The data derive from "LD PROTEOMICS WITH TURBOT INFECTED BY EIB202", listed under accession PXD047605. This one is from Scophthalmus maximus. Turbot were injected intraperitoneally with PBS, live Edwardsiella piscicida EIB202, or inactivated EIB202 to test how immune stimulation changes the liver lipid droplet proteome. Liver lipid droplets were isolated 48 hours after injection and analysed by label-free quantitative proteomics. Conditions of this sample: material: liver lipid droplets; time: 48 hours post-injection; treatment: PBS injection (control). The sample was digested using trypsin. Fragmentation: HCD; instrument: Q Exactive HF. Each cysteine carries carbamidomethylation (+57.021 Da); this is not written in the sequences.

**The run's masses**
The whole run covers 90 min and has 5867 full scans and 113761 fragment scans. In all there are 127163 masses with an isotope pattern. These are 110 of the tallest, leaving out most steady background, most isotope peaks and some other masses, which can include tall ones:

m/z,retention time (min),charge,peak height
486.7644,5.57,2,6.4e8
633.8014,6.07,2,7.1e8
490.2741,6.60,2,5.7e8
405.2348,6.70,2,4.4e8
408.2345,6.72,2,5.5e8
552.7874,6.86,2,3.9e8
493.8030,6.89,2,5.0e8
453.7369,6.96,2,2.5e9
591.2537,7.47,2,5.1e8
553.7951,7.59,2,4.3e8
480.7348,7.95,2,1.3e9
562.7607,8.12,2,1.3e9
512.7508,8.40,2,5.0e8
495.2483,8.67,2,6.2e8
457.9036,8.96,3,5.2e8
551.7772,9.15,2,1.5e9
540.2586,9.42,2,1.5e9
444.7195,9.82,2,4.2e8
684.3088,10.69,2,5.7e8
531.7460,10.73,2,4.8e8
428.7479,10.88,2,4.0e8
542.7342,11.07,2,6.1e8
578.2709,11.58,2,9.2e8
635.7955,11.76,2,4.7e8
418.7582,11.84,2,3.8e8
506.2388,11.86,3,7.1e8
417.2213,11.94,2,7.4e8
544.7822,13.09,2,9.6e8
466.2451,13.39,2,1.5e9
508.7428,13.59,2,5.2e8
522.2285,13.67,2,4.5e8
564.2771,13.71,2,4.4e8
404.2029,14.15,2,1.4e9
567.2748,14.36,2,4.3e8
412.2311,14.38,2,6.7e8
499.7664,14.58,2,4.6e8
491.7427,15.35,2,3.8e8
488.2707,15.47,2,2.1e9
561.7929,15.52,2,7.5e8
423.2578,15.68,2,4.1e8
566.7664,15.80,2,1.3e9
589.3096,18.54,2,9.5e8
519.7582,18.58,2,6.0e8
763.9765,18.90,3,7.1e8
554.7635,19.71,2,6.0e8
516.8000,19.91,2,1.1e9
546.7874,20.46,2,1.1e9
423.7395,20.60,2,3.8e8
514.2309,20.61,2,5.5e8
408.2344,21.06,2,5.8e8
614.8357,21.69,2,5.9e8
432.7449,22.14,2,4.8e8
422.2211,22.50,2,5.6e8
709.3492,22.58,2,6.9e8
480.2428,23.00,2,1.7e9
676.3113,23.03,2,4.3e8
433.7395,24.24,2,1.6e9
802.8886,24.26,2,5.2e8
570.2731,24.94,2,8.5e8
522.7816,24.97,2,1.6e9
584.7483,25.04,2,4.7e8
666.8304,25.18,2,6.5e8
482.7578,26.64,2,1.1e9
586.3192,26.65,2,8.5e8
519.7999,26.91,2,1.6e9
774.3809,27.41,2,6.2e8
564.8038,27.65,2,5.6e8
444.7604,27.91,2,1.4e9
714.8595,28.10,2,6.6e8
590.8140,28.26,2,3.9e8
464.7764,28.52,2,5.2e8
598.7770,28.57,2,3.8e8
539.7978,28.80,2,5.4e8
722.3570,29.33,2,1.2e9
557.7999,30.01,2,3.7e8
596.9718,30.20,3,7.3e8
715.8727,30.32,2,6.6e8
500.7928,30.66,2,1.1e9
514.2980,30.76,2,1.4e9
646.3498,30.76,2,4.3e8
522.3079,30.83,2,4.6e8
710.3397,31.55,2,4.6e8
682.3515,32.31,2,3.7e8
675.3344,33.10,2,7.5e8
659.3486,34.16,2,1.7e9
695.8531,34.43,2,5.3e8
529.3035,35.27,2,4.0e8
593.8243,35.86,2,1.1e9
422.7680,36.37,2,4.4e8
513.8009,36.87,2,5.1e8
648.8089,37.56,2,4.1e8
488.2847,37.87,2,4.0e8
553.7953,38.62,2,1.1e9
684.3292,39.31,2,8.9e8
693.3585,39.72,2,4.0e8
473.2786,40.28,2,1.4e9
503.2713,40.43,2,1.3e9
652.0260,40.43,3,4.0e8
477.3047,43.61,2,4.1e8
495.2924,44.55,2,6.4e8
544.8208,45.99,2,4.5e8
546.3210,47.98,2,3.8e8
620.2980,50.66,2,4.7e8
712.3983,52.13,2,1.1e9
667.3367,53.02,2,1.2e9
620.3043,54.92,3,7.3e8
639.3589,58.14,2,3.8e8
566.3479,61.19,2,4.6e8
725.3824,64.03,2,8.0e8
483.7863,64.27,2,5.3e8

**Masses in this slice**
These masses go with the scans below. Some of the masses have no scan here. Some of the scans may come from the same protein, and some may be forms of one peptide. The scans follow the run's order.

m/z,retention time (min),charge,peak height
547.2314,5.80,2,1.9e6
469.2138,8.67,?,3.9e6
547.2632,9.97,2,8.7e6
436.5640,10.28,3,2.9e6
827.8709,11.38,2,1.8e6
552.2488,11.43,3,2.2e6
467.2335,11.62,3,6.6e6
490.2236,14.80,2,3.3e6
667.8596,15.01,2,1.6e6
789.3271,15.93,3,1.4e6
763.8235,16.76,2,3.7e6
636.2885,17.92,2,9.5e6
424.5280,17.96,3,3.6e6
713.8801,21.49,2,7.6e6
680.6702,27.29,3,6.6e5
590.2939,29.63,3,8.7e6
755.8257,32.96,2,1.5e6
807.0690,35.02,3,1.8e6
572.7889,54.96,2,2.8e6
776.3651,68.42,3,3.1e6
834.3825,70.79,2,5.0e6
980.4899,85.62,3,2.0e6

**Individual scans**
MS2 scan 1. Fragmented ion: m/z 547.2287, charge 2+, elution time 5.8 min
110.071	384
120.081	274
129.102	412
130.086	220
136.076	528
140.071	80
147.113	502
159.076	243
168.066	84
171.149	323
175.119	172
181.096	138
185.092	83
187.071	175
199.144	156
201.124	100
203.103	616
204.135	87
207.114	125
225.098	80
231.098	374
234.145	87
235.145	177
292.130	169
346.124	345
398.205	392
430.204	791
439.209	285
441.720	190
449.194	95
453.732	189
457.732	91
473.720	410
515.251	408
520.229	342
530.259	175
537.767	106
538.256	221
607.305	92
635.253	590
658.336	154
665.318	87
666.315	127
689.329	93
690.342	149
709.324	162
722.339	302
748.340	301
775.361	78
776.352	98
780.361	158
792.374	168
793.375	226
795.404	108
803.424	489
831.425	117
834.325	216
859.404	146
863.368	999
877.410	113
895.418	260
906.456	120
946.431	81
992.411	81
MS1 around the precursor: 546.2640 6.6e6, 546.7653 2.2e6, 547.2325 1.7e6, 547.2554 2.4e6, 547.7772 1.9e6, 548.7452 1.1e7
Proposed peptide: TEDLDANCR
Est. probability: 0.90
Source protein: Integrin beta (SMAX5B_007191, A0A2U9BHV1)
Assigned peaks: 175.119 = y1, 203.103 = a2, 231.098 = b2, 346.124 = b3, 449.194 = y3, 520.229 = y4, 635.253 = y5, 748.340 = y6, 863.368 = y7, 992.411 = y8

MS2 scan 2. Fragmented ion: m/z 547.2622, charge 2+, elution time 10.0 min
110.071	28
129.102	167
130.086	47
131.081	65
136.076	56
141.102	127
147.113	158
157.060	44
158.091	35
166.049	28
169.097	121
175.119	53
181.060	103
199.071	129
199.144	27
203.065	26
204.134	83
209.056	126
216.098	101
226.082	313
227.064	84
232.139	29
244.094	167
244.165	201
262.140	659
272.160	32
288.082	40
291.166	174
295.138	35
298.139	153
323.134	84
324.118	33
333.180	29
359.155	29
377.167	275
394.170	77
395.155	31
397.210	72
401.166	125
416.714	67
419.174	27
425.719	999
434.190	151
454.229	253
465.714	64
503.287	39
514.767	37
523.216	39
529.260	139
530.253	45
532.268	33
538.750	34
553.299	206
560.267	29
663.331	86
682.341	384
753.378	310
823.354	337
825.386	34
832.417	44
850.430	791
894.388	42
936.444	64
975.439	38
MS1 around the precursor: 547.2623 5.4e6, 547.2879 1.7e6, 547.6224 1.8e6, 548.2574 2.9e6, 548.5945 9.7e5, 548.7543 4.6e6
Proposed peptide: ENPAEVYSGK
Est. probability: 0.99
Source protein: Integrin beta (SMAX5B_007191, A0A2U9BHV1)
Assigned peaks: 129.102 = y1-H2O, 130.086 = y1-NH3, 136.076 = Y immonium, 141.102 = internal PA-CO, 147.113 = y1, 169.097 = internal PA, 204.134 = y2, 216.098 = a2, 226.082 = b2-H2O, 227.064 = b2-NH3, 244.094 = b2, 291.166 = y3, 298.139 = internal PAE, 323.134 = b3-H2O, 324.118 = b3-NH3, 394.170 = b4-H2O, 395.155 = b4-NH3, 397.210 = internal PAEV, 416.714 = y8-H2O²⁺, 425.719 = y8²⁺, 454.229 = y4, 523.216 = b5-H2O, 538.750 = p-NH3²⁺, 553.299 = y5, 560.267 = internal PAEVY, 682.341 = y6, 753.378 = y7, 832.417 = y8-H2O, 850.430 = y8

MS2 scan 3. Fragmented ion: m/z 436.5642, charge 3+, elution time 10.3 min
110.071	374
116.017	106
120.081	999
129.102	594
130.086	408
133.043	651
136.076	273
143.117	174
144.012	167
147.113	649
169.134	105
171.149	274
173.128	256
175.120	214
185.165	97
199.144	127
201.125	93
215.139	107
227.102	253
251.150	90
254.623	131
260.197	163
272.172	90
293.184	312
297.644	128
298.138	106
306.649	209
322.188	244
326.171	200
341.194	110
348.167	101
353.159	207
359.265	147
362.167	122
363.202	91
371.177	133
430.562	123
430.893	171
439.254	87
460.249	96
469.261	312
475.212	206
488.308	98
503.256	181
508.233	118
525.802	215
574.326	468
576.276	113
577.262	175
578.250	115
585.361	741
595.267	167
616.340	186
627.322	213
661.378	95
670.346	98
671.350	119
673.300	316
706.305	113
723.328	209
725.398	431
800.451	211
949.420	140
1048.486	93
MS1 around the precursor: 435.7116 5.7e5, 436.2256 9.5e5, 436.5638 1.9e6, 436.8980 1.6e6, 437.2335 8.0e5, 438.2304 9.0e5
Proposed peptide: CPLHSQPEVIK
Est. probability: 0.99
Source protein: Integrin beta (SMAX5B_007191, A0A2U9BHV1)
Assigned peaks: 110.071 = H immonium, 129.102 = y1-H2O, 130.086 = y1-NH3, 133.043 = a1, 147.113 = y1, 227.102 = internal PE, 251.150 = internal LH, 254.623 = b4²⁺, 260.197 = y2, 293.184 = y5²⁺, 298.138 = b5²⁺, 326.171 = internal PEV, 353.159 = b3-H2O, 359.265 = y3, 362.167 = b6²⁺, 371.177 = b3, 430.562 = p-H2O³⁺, 430.893 = p-NH3³⁺, 439.254 = internal PEVI, 460.249 = y8-H2O²⁺, 469.261 = y8²⁺, 475.212 = b8²⁺, 488.308 = y4, 508.233 = b4, 525.802 = y9²⁺, 574.326 = y10²⁺, 577.262 = b5-H2O, 585.361 = y5, 595.267 = b5, 706.305 = b6-NH3, 723.328 = b6, 800.451 = y7, 949.420 = b8, 1048.486 = b9

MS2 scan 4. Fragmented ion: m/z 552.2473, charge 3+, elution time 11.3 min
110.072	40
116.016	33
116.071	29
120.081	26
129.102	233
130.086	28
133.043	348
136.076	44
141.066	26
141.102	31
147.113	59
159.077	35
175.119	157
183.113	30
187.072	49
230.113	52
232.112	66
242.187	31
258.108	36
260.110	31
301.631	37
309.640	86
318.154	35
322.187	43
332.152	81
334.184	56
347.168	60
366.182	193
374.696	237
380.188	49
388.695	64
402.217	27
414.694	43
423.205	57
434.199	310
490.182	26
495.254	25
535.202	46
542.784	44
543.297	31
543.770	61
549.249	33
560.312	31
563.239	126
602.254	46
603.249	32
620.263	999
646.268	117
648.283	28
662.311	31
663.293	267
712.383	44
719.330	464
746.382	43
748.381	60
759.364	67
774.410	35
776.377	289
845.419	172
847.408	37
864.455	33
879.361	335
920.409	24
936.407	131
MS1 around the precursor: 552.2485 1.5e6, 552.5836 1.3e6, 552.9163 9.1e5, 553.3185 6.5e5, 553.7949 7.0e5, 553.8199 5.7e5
Proposed peptide: KLCM[+15.9949]NICVGESGDR
Est. probability: 0.99
Source protein: Large ribosomal subunit protein uL5 (F2P81_023076, A0A2U9CX83)
Assigned peaks: 133.043 = C(cam) immonium, 159.077 = internal GE-CO, 175.119 = y1, 187.072 = internal GE, 242.187 = b2, 301.631 = y6-H2O²⁺, 332.152 = b5²⁺, 347.168 = y3, 388.695 = b6²⁺, 402.217 = b3, 434.199 = y4, 535.202 = internal LCM[+15.9949]N, 549.249 = b4, 563.239 = y5, 602.254 = y6-H2O, 620.263 = y6, 646.268 = b5-NH3, 663.293 = b5, 712.383 = b6-CH4SO, 719.330 = y7, 748.381 = a6, 776.377 = b6, 879.361 = y8, 936.407 = b7

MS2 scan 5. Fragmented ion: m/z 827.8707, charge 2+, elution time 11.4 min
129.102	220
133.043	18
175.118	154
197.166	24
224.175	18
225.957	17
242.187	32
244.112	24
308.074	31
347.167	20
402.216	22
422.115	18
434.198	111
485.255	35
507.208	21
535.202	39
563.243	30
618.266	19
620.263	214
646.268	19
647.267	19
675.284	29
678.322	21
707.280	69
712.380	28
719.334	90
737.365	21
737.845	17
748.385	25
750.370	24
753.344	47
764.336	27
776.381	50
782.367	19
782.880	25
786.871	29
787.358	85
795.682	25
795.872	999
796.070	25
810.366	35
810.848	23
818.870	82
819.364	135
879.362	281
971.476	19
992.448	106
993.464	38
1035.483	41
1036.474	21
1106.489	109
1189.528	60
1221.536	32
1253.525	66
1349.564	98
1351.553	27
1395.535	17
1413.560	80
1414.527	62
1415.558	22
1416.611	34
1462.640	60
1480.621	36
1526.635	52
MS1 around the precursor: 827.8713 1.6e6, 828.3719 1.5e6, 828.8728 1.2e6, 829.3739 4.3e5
The same neutral mass as scan 4, at another charge and at about the same time. The peaks in common include that scan's b6, y1, y3, y4, y5, y6, y7 and y8.
Proposed peptide: KLCM[+15.9949]NICVGESGDR
Est. probability: 0.99
Source protein: Large ribosomal subunit protein uL5 (F2P81_023076, A0A2U9CX83)
Assigned peaks: 133.043 = C(cam) immonium, 175.118 = y1, 224.175 = b2-H2O, 242.187 = b2, 308.074 = internal CM[+15.9949], 347.167 = y3, 402.216 = b3, 422.115 = internal CM[+15.9949]N, 434.198 = y4, 485.255 = b4-CH4SO, 535.202 = internal LCM[+15.9949]N, 563.243 = y5, 618.266 = y11-H2O²⁺, 620.263 = y6, 646.268 = b5-NH3, 675.284 = y12-CH4SO²⁺, 707.280 = y12²⁺, 712.380 = b6-CH4SO, 719.334 = y7, 748.385 = a6, 776.381 = b6, 795.872 = p-CH4SO²⁺, 818.870 = p-H2O²⁺, 819.364 = p-NH3²⁺, 879.362 = y8, 971.476 = b8-CH4SO, 992.448 = y9, 1035.483 = b8, 1106.489 = y10, 1189.528 = y11-CH4SO, 1221.536 = b10, 1253.525 = y11, 1349.564 = y12-CH4SO, 1395.535 = y12-H2O, 1413.560 = y12, 1462.640 = y13-CH4SO, 1480.621 = b13, 1526.635 = y13

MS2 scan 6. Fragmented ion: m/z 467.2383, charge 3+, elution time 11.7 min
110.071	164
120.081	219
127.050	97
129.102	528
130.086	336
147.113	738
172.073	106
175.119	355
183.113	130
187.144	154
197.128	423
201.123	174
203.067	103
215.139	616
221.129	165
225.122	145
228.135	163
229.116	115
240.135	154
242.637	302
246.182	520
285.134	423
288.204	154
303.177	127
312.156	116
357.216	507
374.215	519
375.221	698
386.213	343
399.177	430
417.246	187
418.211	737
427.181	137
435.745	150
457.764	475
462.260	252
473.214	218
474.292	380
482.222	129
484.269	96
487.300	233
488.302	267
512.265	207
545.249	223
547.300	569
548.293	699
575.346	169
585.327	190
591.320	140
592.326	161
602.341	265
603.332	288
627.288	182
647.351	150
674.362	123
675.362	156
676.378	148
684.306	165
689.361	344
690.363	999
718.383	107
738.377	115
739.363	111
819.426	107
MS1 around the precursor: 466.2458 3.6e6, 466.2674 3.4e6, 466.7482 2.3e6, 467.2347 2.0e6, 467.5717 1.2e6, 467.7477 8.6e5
Proposed peptide: FHNIDGNQVEVK
Est. probability: 0.99
Source protein: RRM domain-containing protein (A0A8D3AE00)
Assigned peaks: 110.071 = H immonium, 120.081 = F immonium, 129.102 = y1-H2O, 130.086 = y1-NH3, 147.113 = y1, 246.182 = y2, 285.134 = b2, 357.216 = y3-H2O, 375.221 = y3, 399.177 = b3, 418.211 = y11³⁺, 474.292 = y4, 484.269 = a4, 512.265 = b4, 585.327 = y5-NH3, 602.341 = y5, 627.288 = b5, 684.306 = b6

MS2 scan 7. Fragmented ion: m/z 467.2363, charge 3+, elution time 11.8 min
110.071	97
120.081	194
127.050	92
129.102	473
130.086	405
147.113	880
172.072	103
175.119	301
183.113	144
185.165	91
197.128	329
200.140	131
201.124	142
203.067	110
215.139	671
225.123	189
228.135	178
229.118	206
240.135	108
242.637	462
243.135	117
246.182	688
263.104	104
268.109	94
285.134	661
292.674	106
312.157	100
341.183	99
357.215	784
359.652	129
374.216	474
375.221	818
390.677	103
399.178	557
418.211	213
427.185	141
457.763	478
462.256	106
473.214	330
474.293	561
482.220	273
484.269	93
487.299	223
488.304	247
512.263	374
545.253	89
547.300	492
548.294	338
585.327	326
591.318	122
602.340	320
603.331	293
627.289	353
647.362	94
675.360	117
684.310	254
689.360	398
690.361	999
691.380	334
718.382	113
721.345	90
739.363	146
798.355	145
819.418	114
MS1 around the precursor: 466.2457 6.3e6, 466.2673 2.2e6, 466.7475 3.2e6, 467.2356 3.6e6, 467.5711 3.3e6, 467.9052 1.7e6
The same precursor as scan 6 and at about the same time. Shared peaks include that scan's b3, b4, b5, b6, y1, y2, y3 and y4.
Proposed peptide: FHNIDGNQVEVK
Est. probability: 0.99
Source protein: RRM domain-containing protein (A0A8D3AE00)
Assigned peaks: 110.071 = H immonium, 120.081 = F immonium, 129.102 = y1-H2O, 130.086 = y1-NH3, 147.113 = y1, 172.072 = internal GN, 200.140 = internal NI-CO, 201.124 = internal ID-CO, 228.135 = internal NI, 229.118 = internal ID, 246.182 = y2, 285.134 = b2, 292.674 = y5-H2O²⁺, 357.215 = y3-H2O, 375.221 = y3, 390.677 = b7-H2O²⁺, 399.178 = b3, 474.293 = y4, 484.269 = a4, 512.263 = b4, 585.327 = y5-NH3, 627.289 = b5, 684.310 = b6, 798.355 = b7

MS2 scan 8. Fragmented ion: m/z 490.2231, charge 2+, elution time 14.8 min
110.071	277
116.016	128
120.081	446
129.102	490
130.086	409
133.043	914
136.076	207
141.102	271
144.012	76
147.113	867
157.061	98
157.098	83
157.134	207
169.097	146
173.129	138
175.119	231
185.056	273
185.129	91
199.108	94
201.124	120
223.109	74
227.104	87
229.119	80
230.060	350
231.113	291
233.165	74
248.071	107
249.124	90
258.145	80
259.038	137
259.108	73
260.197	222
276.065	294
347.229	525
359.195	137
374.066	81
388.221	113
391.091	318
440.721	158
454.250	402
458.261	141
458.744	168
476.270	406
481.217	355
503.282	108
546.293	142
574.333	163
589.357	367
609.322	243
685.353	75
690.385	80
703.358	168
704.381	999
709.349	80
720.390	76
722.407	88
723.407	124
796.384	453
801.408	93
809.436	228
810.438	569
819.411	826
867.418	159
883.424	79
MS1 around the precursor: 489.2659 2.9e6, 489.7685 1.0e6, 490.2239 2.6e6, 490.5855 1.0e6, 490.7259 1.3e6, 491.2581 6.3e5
Proposed peptide: CDDLESLK
Est. probability: 0.99
Source protein: Integrin beta (SMAX5B_007191, A0A2U9BHV1)
Assigned peaks: 129.102 = y1-H2O, 130.086 = y1-NH3, 133.043 = a1, 147.113 = y1, 173.129 = internal SL-CO, 201.124 = internal SL, 229.119 = internal DL, 248.071 = a2, 260.197 = y2, 276.065 = b2, 347.229 = y3, 391.091 = b3, 458.261 = y4-H2O, 476.270 = y4, 481.217 = p-H2O²⁺, 589.357 = y5, 704.381 = y6, 819.411 = y7

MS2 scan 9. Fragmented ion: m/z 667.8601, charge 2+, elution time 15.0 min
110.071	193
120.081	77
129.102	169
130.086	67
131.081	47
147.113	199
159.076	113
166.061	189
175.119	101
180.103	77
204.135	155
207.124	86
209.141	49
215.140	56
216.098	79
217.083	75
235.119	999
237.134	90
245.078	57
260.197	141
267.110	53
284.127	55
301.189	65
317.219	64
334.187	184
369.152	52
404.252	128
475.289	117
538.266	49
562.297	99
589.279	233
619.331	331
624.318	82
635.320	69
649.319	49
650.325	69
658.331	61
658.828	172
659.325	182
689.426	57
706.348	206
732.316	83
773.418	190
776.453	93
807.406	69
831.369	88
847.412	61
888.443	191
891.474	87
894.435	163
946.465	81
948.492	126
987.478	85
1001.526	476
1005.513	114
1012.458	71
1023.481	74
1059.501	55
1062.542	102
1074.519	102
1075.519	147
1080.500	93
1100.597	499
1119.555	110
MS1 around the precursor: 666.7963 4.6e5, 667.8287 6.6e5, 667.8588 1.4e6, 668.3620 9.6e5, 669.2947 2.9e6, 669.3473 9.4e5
Proposed peptide: PHVIDGNNVELK
Est. probability: 0.99
Source protein: RRM domain-containing protein (A0A8D3AE00)
Assigned peaks: 110.071 = H immonium, 129.102 = y1-H2O, 130.086 = y1-NH3, 147.113 = y1, 207.124 = a2, 209.141 = internal HV-CO, 235.119 = b2, 237.134 = internal HV, 260.197 = y2, 334.187 = b3, 538.266 = b10²⁺, 562.297 = b5, 619.331 = b6, 773.418 = y7, 847.412 = b8, 888.443 = y8, 946.465 = b9, 1001.526 = y9, 1075.519 = b10, 1100.597 = y10

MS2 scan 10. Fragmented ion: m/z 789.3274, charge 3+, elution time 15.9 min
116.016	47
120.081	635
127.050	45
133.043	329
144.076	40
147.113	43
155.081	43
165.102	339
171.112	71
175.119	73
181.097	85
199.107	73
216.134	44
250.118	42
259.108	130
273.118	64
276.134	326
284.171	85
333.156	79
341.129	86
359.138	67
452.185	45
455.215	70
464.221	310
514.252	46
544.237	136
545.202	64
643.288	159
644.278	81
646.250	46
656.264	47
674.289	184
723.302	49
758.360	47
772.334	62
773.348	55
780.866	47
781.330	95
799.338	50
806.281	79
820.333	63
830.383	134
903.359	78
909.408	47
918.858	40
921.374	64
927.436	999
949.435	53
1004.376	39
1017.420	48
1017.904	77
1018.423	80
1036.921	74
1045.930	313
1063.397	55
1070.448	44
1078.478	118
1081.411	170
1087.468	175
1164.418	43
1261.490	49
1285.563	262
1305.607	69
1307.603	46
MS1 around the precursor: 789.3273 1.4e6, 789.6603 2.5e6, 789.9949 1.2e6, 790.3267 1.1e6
Proposed peptide: FQGPTCETCPTCPGVCTEHK
Est. probability: 0.99
Source protein: a variant or close relative of Integrin beta (SMAX5B_007191, A0A2U9BHV1)
Assigned peaks: 120.081 = F immonium, 133.043 = C(cam) immonium, 147.113 = y1, 155.081 = internal GP, 171.112 = internal PT-CO, 181.097 = internal PT-H2O, 199.107 = internal PT, 259.108 = b2-NH3, 276.134 = b2, 284.171 = y2, 333.156 = b3, 341.129 = internal PTC-H2O, 359.138 = internal PTC, 455.215 = y8-H2O²⁺, 464.221 = y8²⁺, 544.237 = y9²⁺, 643.288 = y11²⁺, 674.289 = y5, 723.302 = y12²⁺, 820.333 = b7, 830.383 = y7, 903.359 = b8-H2O, 921.374 = b8, 927.436 = y8, 1017.420 = y17²⁺, 1036.921 = y18-H2O²⁺, 1045.930 = y18²⁺, 1063.397 = b9-H2O, 1070.448 = y9-NH3, 1081.411 = b9, 1087.468 = y9, 1261.490 = b11-H2O, 1285.563 = y11

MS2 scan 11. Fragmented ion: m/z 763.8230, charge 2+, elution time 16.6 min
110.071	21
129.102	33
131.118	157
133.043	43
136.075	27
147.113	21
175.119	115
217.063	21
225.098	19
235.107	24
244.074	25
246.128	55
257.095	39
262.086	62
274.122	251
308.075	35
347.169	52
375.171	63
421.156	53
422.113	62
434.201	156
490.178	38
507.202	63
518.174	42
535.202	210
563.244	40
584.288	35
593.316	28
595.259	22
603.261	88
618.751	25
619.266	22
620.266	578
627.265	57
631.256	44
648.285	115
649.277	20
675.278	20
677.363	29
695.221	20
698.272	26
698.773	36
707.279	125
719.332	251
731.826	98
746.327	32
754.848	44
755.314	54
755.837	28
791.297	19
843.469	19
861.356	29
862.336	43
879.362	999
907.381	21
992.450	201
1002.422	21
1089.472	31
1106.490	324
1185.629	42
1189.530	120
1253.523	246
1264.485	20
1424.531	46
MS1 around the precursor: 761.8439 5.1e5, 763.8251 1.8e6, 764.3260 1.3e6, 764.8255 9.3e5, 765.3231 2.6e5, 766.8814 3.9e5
Against scan 4, this peptide measures about 128.09 Da lighter. Shared peaks include that scan's y1, y3, y4, y5, y6, y7 and y8. Moved by the same mass: that scan's b3 to 274.122 (b2 here), b4 to 421.156 (b3 here), b5 to 535.202 (b4 here), b6 to 648.285 (b5 here).
Proposed peptide: LCM[+15.9949]NICVGESGDR
Est. probability: 0.99
Source protein: Large ribosomal subunit protein uL5 (F2P81_023076, A0A2U9CX83)
Assigned peaks: 133.043 = C(cam) immonium, 175.119 = y1, 246.128 = a2, 262.086 = internal M[+15.9949]N, 274.122 = b2, 308.075 = internal CM[+15.9949], 347.169 = y3, 375.171 = internal M[+15.9949]NI, 421.156 = b3, 434.201 = y4, 507.202 = a4, 518.174 = b4-NH3, 535.202 = b4, 563.244 = y5, 584.288 = b5-CH4SO, 618.751 = y11-NH3²⁺, 620.266 = y6, 627.265 = y11²⁺, 631.256 = b5-NH3, 648.285 = b5, 675.278 = y12-CH4SO²⁺, 698.272 = y12-H2O²⁺, 698.773 = y12-NH3²⁺, 707.279 = y12²⁺, 719.332 = y7, 731.826 = p-CH4SO²⁺, 755.314 = p-NH3²⁺, 791.297 = b6-NH3, 861.356 = y8-H2O, 862.336 = y8-NH3, 879.362 = y8, 907.381 = b7, 992.450 = y9, 1089.472 = y10-NH3, 1106.490 = y10, 1189.530 = y11-CH4SO, 1253.523 = y11

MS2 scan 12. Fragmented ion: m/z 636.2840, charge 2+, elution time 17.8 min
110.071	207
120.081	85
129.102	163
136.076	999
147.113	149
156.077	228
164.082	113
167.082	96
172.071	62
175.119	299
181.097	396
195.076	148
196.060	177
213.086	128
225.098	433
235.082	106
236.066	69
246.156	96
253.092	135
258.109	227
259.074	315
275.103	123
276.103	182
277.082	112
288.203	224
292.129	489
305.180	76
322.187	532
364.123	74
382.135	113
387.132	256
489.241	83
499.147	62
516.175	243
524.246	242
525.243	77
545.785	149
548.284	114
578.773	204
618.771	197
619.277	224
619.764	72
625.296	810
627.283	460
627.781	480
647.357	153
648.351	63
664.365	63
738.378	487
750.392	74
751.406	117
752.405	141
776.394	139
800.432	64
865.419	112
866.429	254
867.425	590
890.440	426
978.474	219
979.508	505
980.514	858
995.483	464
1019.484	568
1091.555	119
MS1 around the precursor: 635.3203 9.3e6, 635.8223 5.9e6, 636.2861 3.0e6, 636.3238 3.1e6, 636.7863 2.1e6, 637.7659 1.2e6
Proposed peptide: EM[+15.9949]QEITSDFR
Est. probability: 0.99
Source protein: Integrin beta (SMAX5B_007191, A0A2U9BHV1)
Assigned peaks: 120.081 = F immonium, 175.119 = y1, 213.086 = b2-CH4SO, 259.074 = b2-H2O, 277.082 = b2, 322.187 = y2, 387.132 = b3-H2O, 489.241 = y8-H2O²⁺, 516.175 = b4-H2O, 524.246 = y4, 625.296 = y5, 627.283 = p-H2O²⁺, 627.781 = p-H2O²⁺ M+1, 738.378 = y6, 867.425 = y7, 995.483 = y8

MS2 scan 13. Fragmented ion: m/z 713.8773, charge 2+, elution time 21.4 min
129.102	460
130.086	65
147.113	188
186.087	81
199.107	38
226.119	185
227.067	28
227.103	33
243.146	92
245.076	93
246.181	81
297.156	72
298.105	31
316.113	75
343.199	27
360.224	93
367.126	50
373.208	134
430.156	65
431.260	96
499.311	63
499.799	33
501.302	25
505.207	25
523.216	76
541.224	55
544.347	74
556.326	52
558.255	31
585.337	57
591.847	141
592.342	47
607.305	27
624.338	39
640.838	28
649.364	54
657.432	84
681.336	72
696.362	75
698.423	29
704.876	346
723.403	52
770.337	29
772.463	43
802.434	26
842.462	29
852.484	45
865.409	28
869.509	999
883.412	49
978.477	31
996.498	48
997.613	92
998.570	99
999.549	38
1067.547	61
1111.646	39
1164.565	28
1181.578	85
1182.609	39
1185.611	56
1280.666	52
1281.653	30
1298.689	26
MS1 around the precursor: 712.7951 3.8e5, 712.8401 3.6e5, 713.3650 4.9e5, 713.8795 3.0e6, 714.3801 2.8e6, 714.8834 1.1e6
Proposed peptide: EDANKPDILANVK
Est. probability: 0.99
Source protein: RRM domain-containing protein (A0A8D3AE00)
Assigned peaks: 129.102 = y1-H2O, 130.086 = y1-NH3, 147.113 = y1, 186.087 = internal AN, 227.067 = b2-H2O, 243.146 = internal NK, 245.076 = b2, 246.181 = y2, 298.105 = b3-H2O, 316.113 = b3, 343.199 = y3-NH3, 360.224 = y3, 430.156 = b4, 431.260 = y4, 499.311 = y9²⁺, 541.224 = b5-NH3, 544.347 = y5, 556.326 = y10²⁺, 558.255 = b5, 591.847 = y11²⁺, 624.338 = internal PDILAN, 640.838 = b12²⁺, 649.364 = y12²⁺, 657.432 = y6, 704.876 = p-H2O²⁺, 770.337 = b7, 772.463 = y7, 852.484 = y8-NH3, 865.409 = b8-H2O, 869.509 = y8, 883.412 = b8, 978.477 = b9-H2O, 996.498 = b9, 997.613 = y9, 1067.547 = b10, 1111.646 = y10, 1164.565 = b11-NH3, 1181.578 = b11, 1280.666 = b12

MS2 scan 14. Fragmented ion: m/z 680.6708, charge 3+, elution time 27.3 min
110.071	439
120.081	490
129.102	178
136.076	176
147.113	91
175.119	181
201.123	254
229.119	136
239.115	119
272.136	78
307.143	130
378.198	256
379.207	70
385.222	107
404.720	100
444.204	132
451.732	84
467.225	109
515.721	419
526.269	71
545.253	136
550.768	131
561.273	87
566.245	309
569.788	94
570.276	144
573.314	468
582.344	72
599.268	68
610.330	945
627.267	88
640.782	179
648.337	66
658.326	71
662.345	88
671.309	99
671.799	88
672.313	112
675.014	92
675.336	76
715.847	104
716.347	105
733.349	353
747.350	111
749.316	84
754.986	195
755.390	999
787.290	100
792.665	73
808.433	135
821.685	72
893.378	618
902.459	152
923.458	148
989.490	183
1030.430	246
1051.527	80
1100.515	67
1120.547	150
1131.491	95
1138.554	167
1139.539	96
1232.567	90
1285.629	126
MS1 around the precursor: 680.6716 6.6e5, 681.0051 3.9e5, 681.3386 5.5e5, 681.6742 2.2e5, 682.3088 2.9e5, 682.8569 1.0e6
Proposed peptide: DRLPQPTDQSFPLTHCK
Est. probability: 0.99
Source protein: Integrin beta (SMAX5B_007191, A0A2U9BHV1)
Assigned peaks: 110.071 = H immonium, 120.081 = F immonium, 129.102 = y1-H2O, 147.113 = y1, 239.115 = internal TH, 272.136 = b2, 307.143 = y2, 378.198 = y6²⁺, 385.222 = b3, 404.720 = b7²⁺, 444.204 = y3, 451.732 = y7²⁺, 526.269 = b9²⁺, 545.253 = y4, 550.768 = y9-NH3²⁺, 561.273 = b10-NH3²⁺, 569.788 = b10²⁺, 610.330 = b5, 715.847 = y12²⁺, 716.347 = y12²⁺ M+1, 755.390 = y6, 808.433 = b7, 902.459 = y7, 923.458 = b8, 989.490 = y8, 1051.527 = b9, 1100.515 = y9-NH3, 1120.547 = b10-H2O, 1138.554 = b10, 1232.567 = y10, 1285.629 = b11

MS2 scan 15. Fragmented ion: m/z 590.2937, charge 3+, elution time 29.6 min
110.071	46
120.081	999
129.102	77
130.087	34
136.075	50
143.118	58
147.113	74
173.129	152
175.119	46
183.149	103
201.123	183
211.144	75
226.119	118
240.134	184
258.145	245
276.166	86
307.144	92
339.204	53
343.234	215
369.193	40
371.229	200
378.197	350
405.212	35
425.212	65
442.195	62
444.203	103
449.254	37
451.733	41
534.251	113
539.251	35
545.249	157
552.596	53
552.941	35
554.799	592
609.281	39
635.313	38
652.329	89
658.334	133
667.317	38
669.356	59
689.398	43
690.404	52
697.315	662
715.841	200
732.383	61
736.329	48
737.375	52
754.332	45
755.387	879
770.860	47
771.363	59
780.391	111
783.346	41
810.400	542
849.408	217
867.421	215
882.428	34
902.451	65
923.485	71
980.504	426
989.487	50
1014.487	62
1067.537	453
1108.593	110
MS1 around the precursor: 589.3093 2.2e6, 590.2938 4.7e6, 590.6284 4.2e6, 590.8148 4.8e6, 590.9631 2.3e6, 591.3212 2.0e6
Compared with scan 14, this peptide measures about 271.13 Da lighter. Recurring here: that scan's y3, y4, y6, y6²⁺, y7, y7²⁺, y8 and y12²⁺. Shifted by that mass: scan 14's b5 to 339.204 (b3 here), b8 to 652.329 (b6 here), b9 to 780.391 (b7 here), b10 to 867.421 (b8 here), b11 to 1014.487 (b9 here).
Proposed peptide: LPQPTDQSFPLTHCK
Est. probability: 0.99
Source protein: Integrin beta (SMAX5B_007191, A0A2U9BHV1)
Assigned peaks: 110.071 = H immonium, 120.081 = F immonium, 129.102 = y1-H2O, 130.087 = y1-NH3, 147.113 = y1, 183.149 = a2, 211.144 = b2, 226.119 = internal PQ, 307.144 = y2, 339.204 = b3, 369.193 = y6-H2O²⁺, 378.197 = y6²⁺, 442.195 = internal QPTD, 444.203 = y3, 449.254 = internal PLTH, 451.733 = y7²⁺, 545.249 = y4, 552.596 = y14³⁺, 609.281 = internal PLTHC, 652.329 = b6, 658.334 = y5, 667.317 = y11²⁺, 715.841 = y12²⁺, 737.375 = y6-H2O, 755.387 = y6, 770.860 = y13-H2O²⁺, 771.363 = y13-NH3²⁺, 780.391 = b7, 849.408 = b8-H2O, 867.421 = b8, 902.451 = y7, 989.487 = y8, 1014.487 = b9
Looks chimeric with: ISGLIYEETR/2 at m/z 590.81, with 175.119 = y1, 201.123 = b2, 258.145 = b3, 276.166 = y2, 371.229 = b4, 405.212 = y3, 534.251 = y4, 697.315 = y5, 810.400 = y6, 923.485 = y7, 980.504 = y8, 1067.537 = y9

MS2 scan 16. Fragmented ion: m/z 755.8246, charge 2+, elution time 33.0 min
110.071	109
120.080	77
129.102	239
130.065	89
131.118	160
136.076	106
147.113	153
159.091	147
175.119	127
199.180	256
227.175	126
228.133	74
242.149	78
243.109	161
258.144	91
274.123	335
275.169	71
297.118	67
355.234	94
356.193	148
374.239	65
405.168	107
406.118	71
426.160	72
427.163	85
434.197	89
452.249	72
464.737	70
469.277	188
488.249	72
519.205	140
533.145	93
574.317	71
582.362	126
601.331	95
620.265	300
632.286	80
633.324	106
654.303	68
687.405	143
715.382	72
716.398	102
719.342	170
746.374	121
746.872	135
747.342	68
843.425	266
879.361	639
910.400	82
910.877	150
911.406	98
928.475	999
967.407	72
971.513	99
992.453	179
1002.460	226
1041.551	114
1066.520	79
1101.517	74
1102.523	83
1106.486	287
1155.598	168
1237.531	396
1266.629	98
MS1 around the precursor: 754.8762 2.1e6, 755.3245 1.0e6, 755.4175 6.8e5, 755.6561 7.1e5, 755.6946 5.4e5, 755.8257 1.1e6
Relative to scan 11, this peptide measures about 16.00 Da lighter. Shared peaks include scan 11's b2, y1, y4, y6, y7, y8, y9 and y10. Shifted by that mass: that scan's b3 to 405.168, b4 to 519.205, b5 to 632.286, y11 to 1237.531.
Proposed peptide: LCMNICVGESGDR
Est. probability: 0.99
Source protein: Large ribosomal subunit protein uL5 (F2P81_023076, A0A2U9CX83)
Assigned peaks: 175.119 = y1, 274.123 = b2, 405.168 = b3, 434.197 = y4, 519.205 = b4, 620.265 = y6, 632.286 = b5, 719.342 = y7, 879.361 = y8, 992.453 = y9, 1106.486 = y10, 1237.531 = y11
Looks chimeric with: IIQNLPDNDLVQK/2 at m/z 755.42, with 147.113 = y1, 227.175 = b2, 275.169 = y2, 355.234 = b3, 374.239 = y3, 469.277 = b4, 582.362 = b5, 716.398 = y6, 928.475 = y8, 1155.598 = y10

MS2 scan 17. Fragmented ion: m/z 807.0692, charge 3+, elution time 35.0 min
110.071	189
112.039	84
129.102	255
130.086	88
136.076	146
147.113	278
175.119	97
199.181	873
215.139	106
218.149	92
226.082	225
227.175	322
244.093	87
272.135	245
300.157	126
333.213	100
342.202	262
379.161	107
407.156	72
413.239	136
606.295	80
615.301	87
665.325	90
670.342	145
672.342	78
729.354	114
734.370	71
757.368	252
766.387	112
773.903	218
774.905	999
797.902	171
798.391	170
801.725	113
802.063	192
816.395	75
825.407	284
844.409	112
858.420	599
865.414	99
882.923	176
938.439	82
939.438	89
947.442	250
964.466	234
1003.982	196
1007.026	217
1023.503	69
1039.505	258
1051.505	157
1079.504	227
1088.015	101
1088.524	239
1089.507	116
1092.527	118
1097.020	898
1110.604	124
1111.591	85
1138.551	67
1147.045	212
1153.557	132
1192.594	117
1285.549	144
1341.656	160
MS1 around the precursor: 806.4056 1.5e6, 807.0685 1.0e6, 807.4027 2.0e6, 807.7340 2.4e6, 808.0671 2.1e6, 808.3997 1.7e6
Proposed peptide: none found

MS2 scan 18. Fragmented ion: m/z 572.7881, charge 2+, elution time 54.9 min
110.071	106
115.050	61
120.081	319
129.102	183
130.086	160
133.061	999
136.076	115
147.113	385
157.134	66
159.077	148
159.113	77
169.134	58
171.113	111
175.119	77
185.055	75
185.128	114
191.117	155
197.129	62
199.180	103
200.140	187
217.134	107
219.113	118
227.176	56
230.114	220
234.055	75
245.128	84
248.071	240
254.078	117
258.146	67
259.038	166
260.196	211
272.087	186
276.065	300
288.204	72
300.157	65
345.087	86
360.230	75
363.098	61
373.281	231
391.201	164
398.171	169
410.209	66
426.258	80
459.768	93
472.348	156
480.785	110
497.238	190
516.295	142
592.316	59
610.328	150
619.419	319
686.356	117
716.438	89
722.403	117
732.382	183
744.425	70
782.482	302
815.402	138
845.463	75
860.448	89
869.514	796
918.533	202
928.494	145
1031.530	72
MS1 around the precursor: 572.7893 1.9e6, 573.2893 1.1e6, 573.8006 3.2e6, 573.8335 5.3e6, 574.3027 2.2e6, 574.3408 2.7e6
Proposed peptide: DCSYFVLIK
Est. probability: 0.99
Source protein: Integrin beta (SMAX5B_007191, A0A2U9BHV1)
Assigned peaks: 120.081 = F immonium, 129.102 = y1-H2O, 130.086 = y1-NH3, 136.076 = Y immonium, 147.113 = y1, 248.071 = a2, 260.196 = y2, 276.065 = b2, 345.087 = b3-H2O, 360.230 = internal FVL, 363.098 = b3, 373.281 = y3, 398.171 = internal SYF, 410.209 = internal YFV, 426.258 = y7-H2O²⁺, 472.348 = y4, 497.238 = internal SYFV, 619.419 = y5, 782.482 = y6, 869.514 = y7

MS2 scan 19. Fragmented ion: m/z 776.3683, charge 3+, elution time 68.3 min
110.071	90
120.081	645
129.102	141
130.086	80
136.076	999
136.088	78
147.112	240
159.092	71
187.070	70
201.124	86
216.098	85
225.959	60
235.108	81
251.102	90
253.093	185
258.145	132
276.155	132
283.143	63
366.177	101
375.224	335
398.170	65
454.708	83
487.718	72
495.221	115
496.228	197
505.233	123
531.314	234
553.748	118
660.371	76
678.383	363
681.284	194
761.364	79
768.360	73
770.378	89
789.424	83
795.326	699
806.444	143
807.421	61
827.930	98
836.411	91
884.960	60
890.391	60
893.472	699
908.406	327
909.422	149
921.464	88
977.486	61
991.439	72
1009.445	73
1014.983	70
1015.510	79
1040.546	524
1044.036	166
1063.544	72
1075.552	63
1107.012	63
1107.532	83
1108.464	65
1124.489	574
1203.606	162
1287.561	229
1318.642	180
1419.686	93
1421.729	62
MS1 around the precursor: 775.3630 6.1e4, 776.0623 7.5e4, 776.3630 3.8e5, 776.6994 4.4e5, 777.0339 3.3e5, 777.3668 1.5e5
Proposed peptide: DHIEADNLTDYFSQFGVVEK
Est. probability: 0.99
Source protein: RRM domain-containing protein (A0A8D3AE00)
Assigned peaks: 110.071 = H immonium, 120.081 = F immonium, 129.102 = y1-H2O, 130.086 = y1-NH3, 136.076 = Y immonium, 147.112 = y1, 187.070 = internal AD, 216.098 = internal SQ, 235.108 = internal FS, 253.093 = b2, 258.145 = y2-H2O, 276.155 = y2, 366.177 = b3, 375.224 = y3, 398.170 = b7²⁺, 454.708 = b8²⁺, 495.221 = b4, 496.228 = b9-H2O²⁺, 505.233 = b9²⁺, 531.314 = y5, 553.748 = b10-H2O²⁺, 660.371 = y6-H2O, 678.383 = y6, 681.284 = b6, 789.424 = y7-NH3, 795.326 = b7, 806.444 = y7, 890.391 = b8-H2O, 893.472 = y8, 908.406 = b8, 991.439 = b9-H2O, 1040.546 = y9, 1124.489 = b10, 1203.606 = y10, 1287.561 = b11, 1318.642 = y11, 1419.686 = y12

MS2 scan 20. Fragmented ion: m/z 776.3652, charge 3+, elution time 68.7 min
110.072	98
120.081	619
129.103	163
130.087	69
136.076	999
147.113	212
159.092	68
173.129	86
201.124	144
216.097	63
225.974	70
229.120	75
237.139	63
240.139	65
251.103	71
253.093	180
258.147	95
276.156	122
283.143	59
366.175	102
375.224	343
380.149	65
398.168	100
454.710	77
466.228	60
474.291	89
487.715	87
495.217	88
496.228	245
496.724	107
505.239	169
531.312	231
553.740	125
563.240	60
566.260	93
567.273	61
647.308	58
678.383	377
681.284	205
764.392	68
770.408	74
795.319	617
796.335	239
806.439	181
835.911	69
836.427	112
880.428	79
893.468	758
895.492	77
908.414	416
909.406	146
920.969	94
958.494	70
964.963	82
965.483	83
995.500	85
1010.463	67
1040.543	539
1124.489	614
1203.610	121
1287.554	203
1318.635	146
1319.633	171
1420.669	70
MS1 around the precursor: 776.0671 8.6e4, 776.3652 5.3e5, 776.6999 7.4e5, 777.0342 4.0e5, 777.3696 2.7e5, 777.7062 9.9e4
The same precursor as scan 19 and at about the same time. Recurring here: scan 19's y3, y5, y6, y7, y8, y9, y10 and y11.
Proposed peptide: DHIEADNLTDYFSQFGVVEK
Est. probability: 0.99
Source protein: RRM domain-containing protein (A0A8D3AE00)
Assigned peaks: 110.072 = H immonium, 120.081 = F immonium, 129.103 = y1-H2O, 130.087 = y1-NH3, 136.076 = Y immonium, 147.113 = y1, 201.124 = internal VE-CO, 216.097 = internal SQ, 229.120 = internal VE, 253.093 = b2, 258.147 = y2-H2O, 276.156 = y2, 366.175 = b3, 375.224 = y3, 380.149 = internal TDY, 398.168 = b7²⁺, 454.710 = b8²⁺, 474.291 = y4, 495.217 = b4, 496.228 = b9-H2O²⁺, 496.724 = b9-NH3²⁺, 505.239 = b9²⁺, 531.312 = y5, 553.740 = b10-H2O²⁺, 566.260 = b5, 678.383 = y6, 681.284 = b6, 795.319 = b7, 806.439 = y7, 893.468 = y8, 908.414 = b8, 1040.543 = y9, 1124.489 = b10, 1203.610 = y10, 1287.554 = b11, 1318.635 = y11, 1319.633 = y11 M+1

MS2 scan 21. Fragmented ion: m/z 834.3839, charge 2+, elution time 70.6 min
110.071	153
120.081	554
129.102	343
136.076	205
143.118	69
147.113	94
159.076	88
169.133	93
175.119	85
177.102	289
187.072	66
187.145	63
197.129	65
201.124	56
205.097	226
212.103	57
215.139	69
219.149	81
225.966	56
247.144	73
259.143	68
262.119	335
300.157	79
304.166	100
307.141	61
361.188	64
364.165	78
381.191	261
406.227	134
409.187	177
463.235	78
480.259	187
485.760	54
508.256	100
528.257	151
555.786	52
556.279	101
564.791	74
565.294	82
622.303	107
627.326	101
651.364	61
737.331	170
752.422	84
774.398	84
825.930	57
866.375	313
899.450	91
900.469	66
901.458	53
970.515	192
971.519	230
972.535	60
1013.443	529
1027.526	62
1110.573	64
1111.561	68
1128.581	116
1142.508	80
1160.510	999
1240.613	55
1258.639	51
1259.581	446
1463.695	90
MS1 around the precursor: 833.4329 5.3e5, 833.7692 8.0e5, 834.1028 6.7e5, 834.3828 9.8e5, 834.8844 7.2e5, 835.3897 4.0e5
Proposed peptide: GFGFVFFEDTDSATK
Est. probability: 0.99
Source protein: RRM domain-containing protein (A0A8D3AE00)
Assigned peaks: 120.081 = F immonium, 129.102 = y1-H2O, 147.113 = y1, 159.076 = internal SA, 177.102 = a2, 205.097 = b2, 219.149 = internal FV-CO, 247.144 = internal FV, 262.119 = b3, 304.166 = internal GFV, 381.191 = a4, 406.227 = y4, 409.187 = b4, 480.259 = a5, 508.256 = b5, 622.303 = y6, 737.331 = y7, 866.375 = y8, 1013.443 = y9, 1142.508 = y10-H2O, 1160.510 = y10, 1259.581 = y11

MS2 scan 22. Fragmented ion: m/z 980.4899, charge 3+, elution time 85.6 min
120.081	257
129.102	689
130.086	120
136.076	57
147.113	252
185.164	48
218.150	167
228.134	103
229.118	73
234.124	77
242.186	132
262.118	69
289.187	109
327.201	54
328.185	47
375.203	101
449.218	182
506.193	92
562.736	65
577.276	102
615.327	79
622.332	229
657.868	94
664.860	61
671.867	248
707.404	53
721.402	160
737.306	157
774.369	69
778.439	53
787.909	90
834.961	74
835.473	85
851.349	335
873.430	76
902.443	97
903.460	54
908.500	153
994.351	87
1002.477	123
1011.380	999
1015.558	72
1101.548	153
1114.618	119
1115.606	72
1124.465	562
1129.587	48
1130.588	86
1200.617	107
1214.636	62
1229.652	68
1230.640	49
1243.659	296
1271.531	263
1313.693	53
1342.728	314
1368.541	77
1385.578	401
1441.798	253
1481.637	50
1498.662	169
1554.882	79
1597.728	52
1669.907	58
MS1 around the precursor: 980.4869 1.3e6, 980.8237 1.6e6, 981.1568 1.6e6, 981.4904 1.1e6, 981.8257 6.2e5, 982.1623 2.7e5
Proposed peptide: IKPLGFTEEVEVVLNFICNCQCAAK
Est. probability: 0.99
Source protein: Integrin beta (SMAX5B_007191, A0A2U9BHV1)
Assigned peaks: 120.081 = F immonium, 129.102 = y1-H2O, 130.086 = y1-NH3, 147.113 = y1, 218.150 = y2, 228.134 = internal LN, 229.118 = internal EV, 234.124 = internal NF-CO, 242.186 = b2, 262.118 = internal NF, 289.187 = y3, 327.201 = internal VLN, 328.185 = internal VEV, 375.203 = internal LNF, 449.218 = y4, 506.193 = y8²⁺, 562.736 = y9²⁺, 577.276 = y5, 622.332 = b11²⁺, 671.867 = b12²⁺, 721.402 = b13²⁺, 737.306 = y6, 834.961 = b15²⁺, 851.349 = y7, 908.500 = b16²⁺, 994.351 = y8-NH3, 1011.380 = y8, 1114.618 = b10, 1124.465 = y9, 1243.659 = b11, 1271.531 = y10, 1342.728 = b12, 1368.541 = y11-NH3, 1385.578 = y11, 1441.798 = b13, 1481.637 = y12-NH3, 1498.662 = y12, 1554.882 = b14, 1597.728 = y13

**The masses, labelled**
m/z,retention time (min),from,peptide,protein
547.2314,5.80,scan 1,TEDLDANCR,Integrin beta (A0A2U9BHV1)
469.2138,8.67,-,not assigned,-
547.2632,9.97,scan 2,ENPAEVYSGK,Integrin beta (A0A2U9BHV1)
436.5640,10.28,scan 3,CPLHSQPEVIK,Integrin beta (A0A2U9BHV1)
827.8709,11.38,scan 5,KLCM[+15.9949]NICVGESGDR,Large ribosomal subunit protein uL5 (A0A2U9CX83)
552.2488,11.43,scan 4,KLCM[+15.9949]NICVGESGDR,Large ribosomal subunit protein uL5 (A0A2U9CX83)
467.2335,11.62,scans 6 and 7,FHNIDGNQVEVK,RRM domain-containing protein (A0A8D3AE00)
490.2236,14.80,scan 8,CDDLESLK,Integrin beta (A0A2U9BHV1)
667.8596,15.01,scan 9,PHVIDGNNVELK,RRM domain-containing protein (A0A8D3AE00)
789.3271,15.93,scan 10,FQGPTCETCPTCPGVCTEHK,a variant or close relative of Integrin beta (A0A2U9BHV1)
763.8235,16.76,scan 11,LCM[+15.9949]NICVGESGDR,Large ribosomal subunit protein uL5 (A0A2U9CX83)
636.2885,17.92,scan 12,EM[+15.9949]QEITSDFR,Integrin beta (A0A2U9BHV1)
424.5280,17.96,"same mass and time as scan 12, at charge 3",EM[+15.9949]QEITSDFR,Integrin beta (A0A2U9BHV1)
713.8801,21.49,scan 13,EDANKPDILANVK,RRM domain-containing protein (A0A8D3AE00)
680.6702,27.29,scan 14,DRLPQPTDQSFPLTHCK,Integrin beta (A0A2U9BHV1)
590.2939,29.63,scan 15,LPQPTDQSFPLTHCK,Integrin beta (A0A2U9BHV1)
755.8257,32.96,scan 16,LCMNICVGESGDR,Large ribosomal subunit protein uL5 (A0A2U9CX83)
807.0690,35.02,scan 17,not assigned,-
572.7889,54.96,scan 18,DCSYFVLIK,Integrin beta (A0A2U9BHV1)
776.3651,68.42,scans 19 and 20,DHIEADNLTDYFSQFGVVEK,RRM domain-containing protein (A0A8D3AE00)
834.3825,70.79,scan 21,GFGFVFFEDTDSATK,RRM domain-containing protein (A0A8D3AE00)
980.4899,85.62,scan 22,IKPLGFTEEVEVVLNFICNCQCAAK,Integrin beta (A0A2U9BHV1)

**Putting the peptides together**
- Scans 1, 2, 3, 8, 10, 12, 14, 15, 18 and 22: 10 peptides of Integrin beta (SMAX5B_007191, A0A2U9BHV1) or of its close relatives.
- Scans 4, 5, 11 and 16: 2 peptides of Large ribosomal subunit protein uL5 (F2P81_023076, A0A2U9CX83). These scans cover residues 19-32 of its 178 residues.
- Scans 6, 7, 9, 13, 19, 20 and 21: 5 peptides of RRM domain-containing protein (A0A8D3AE00). These scans cover residues 68-79, 85-97, 106-125, 139-153 and 159-170 of its 351 residues.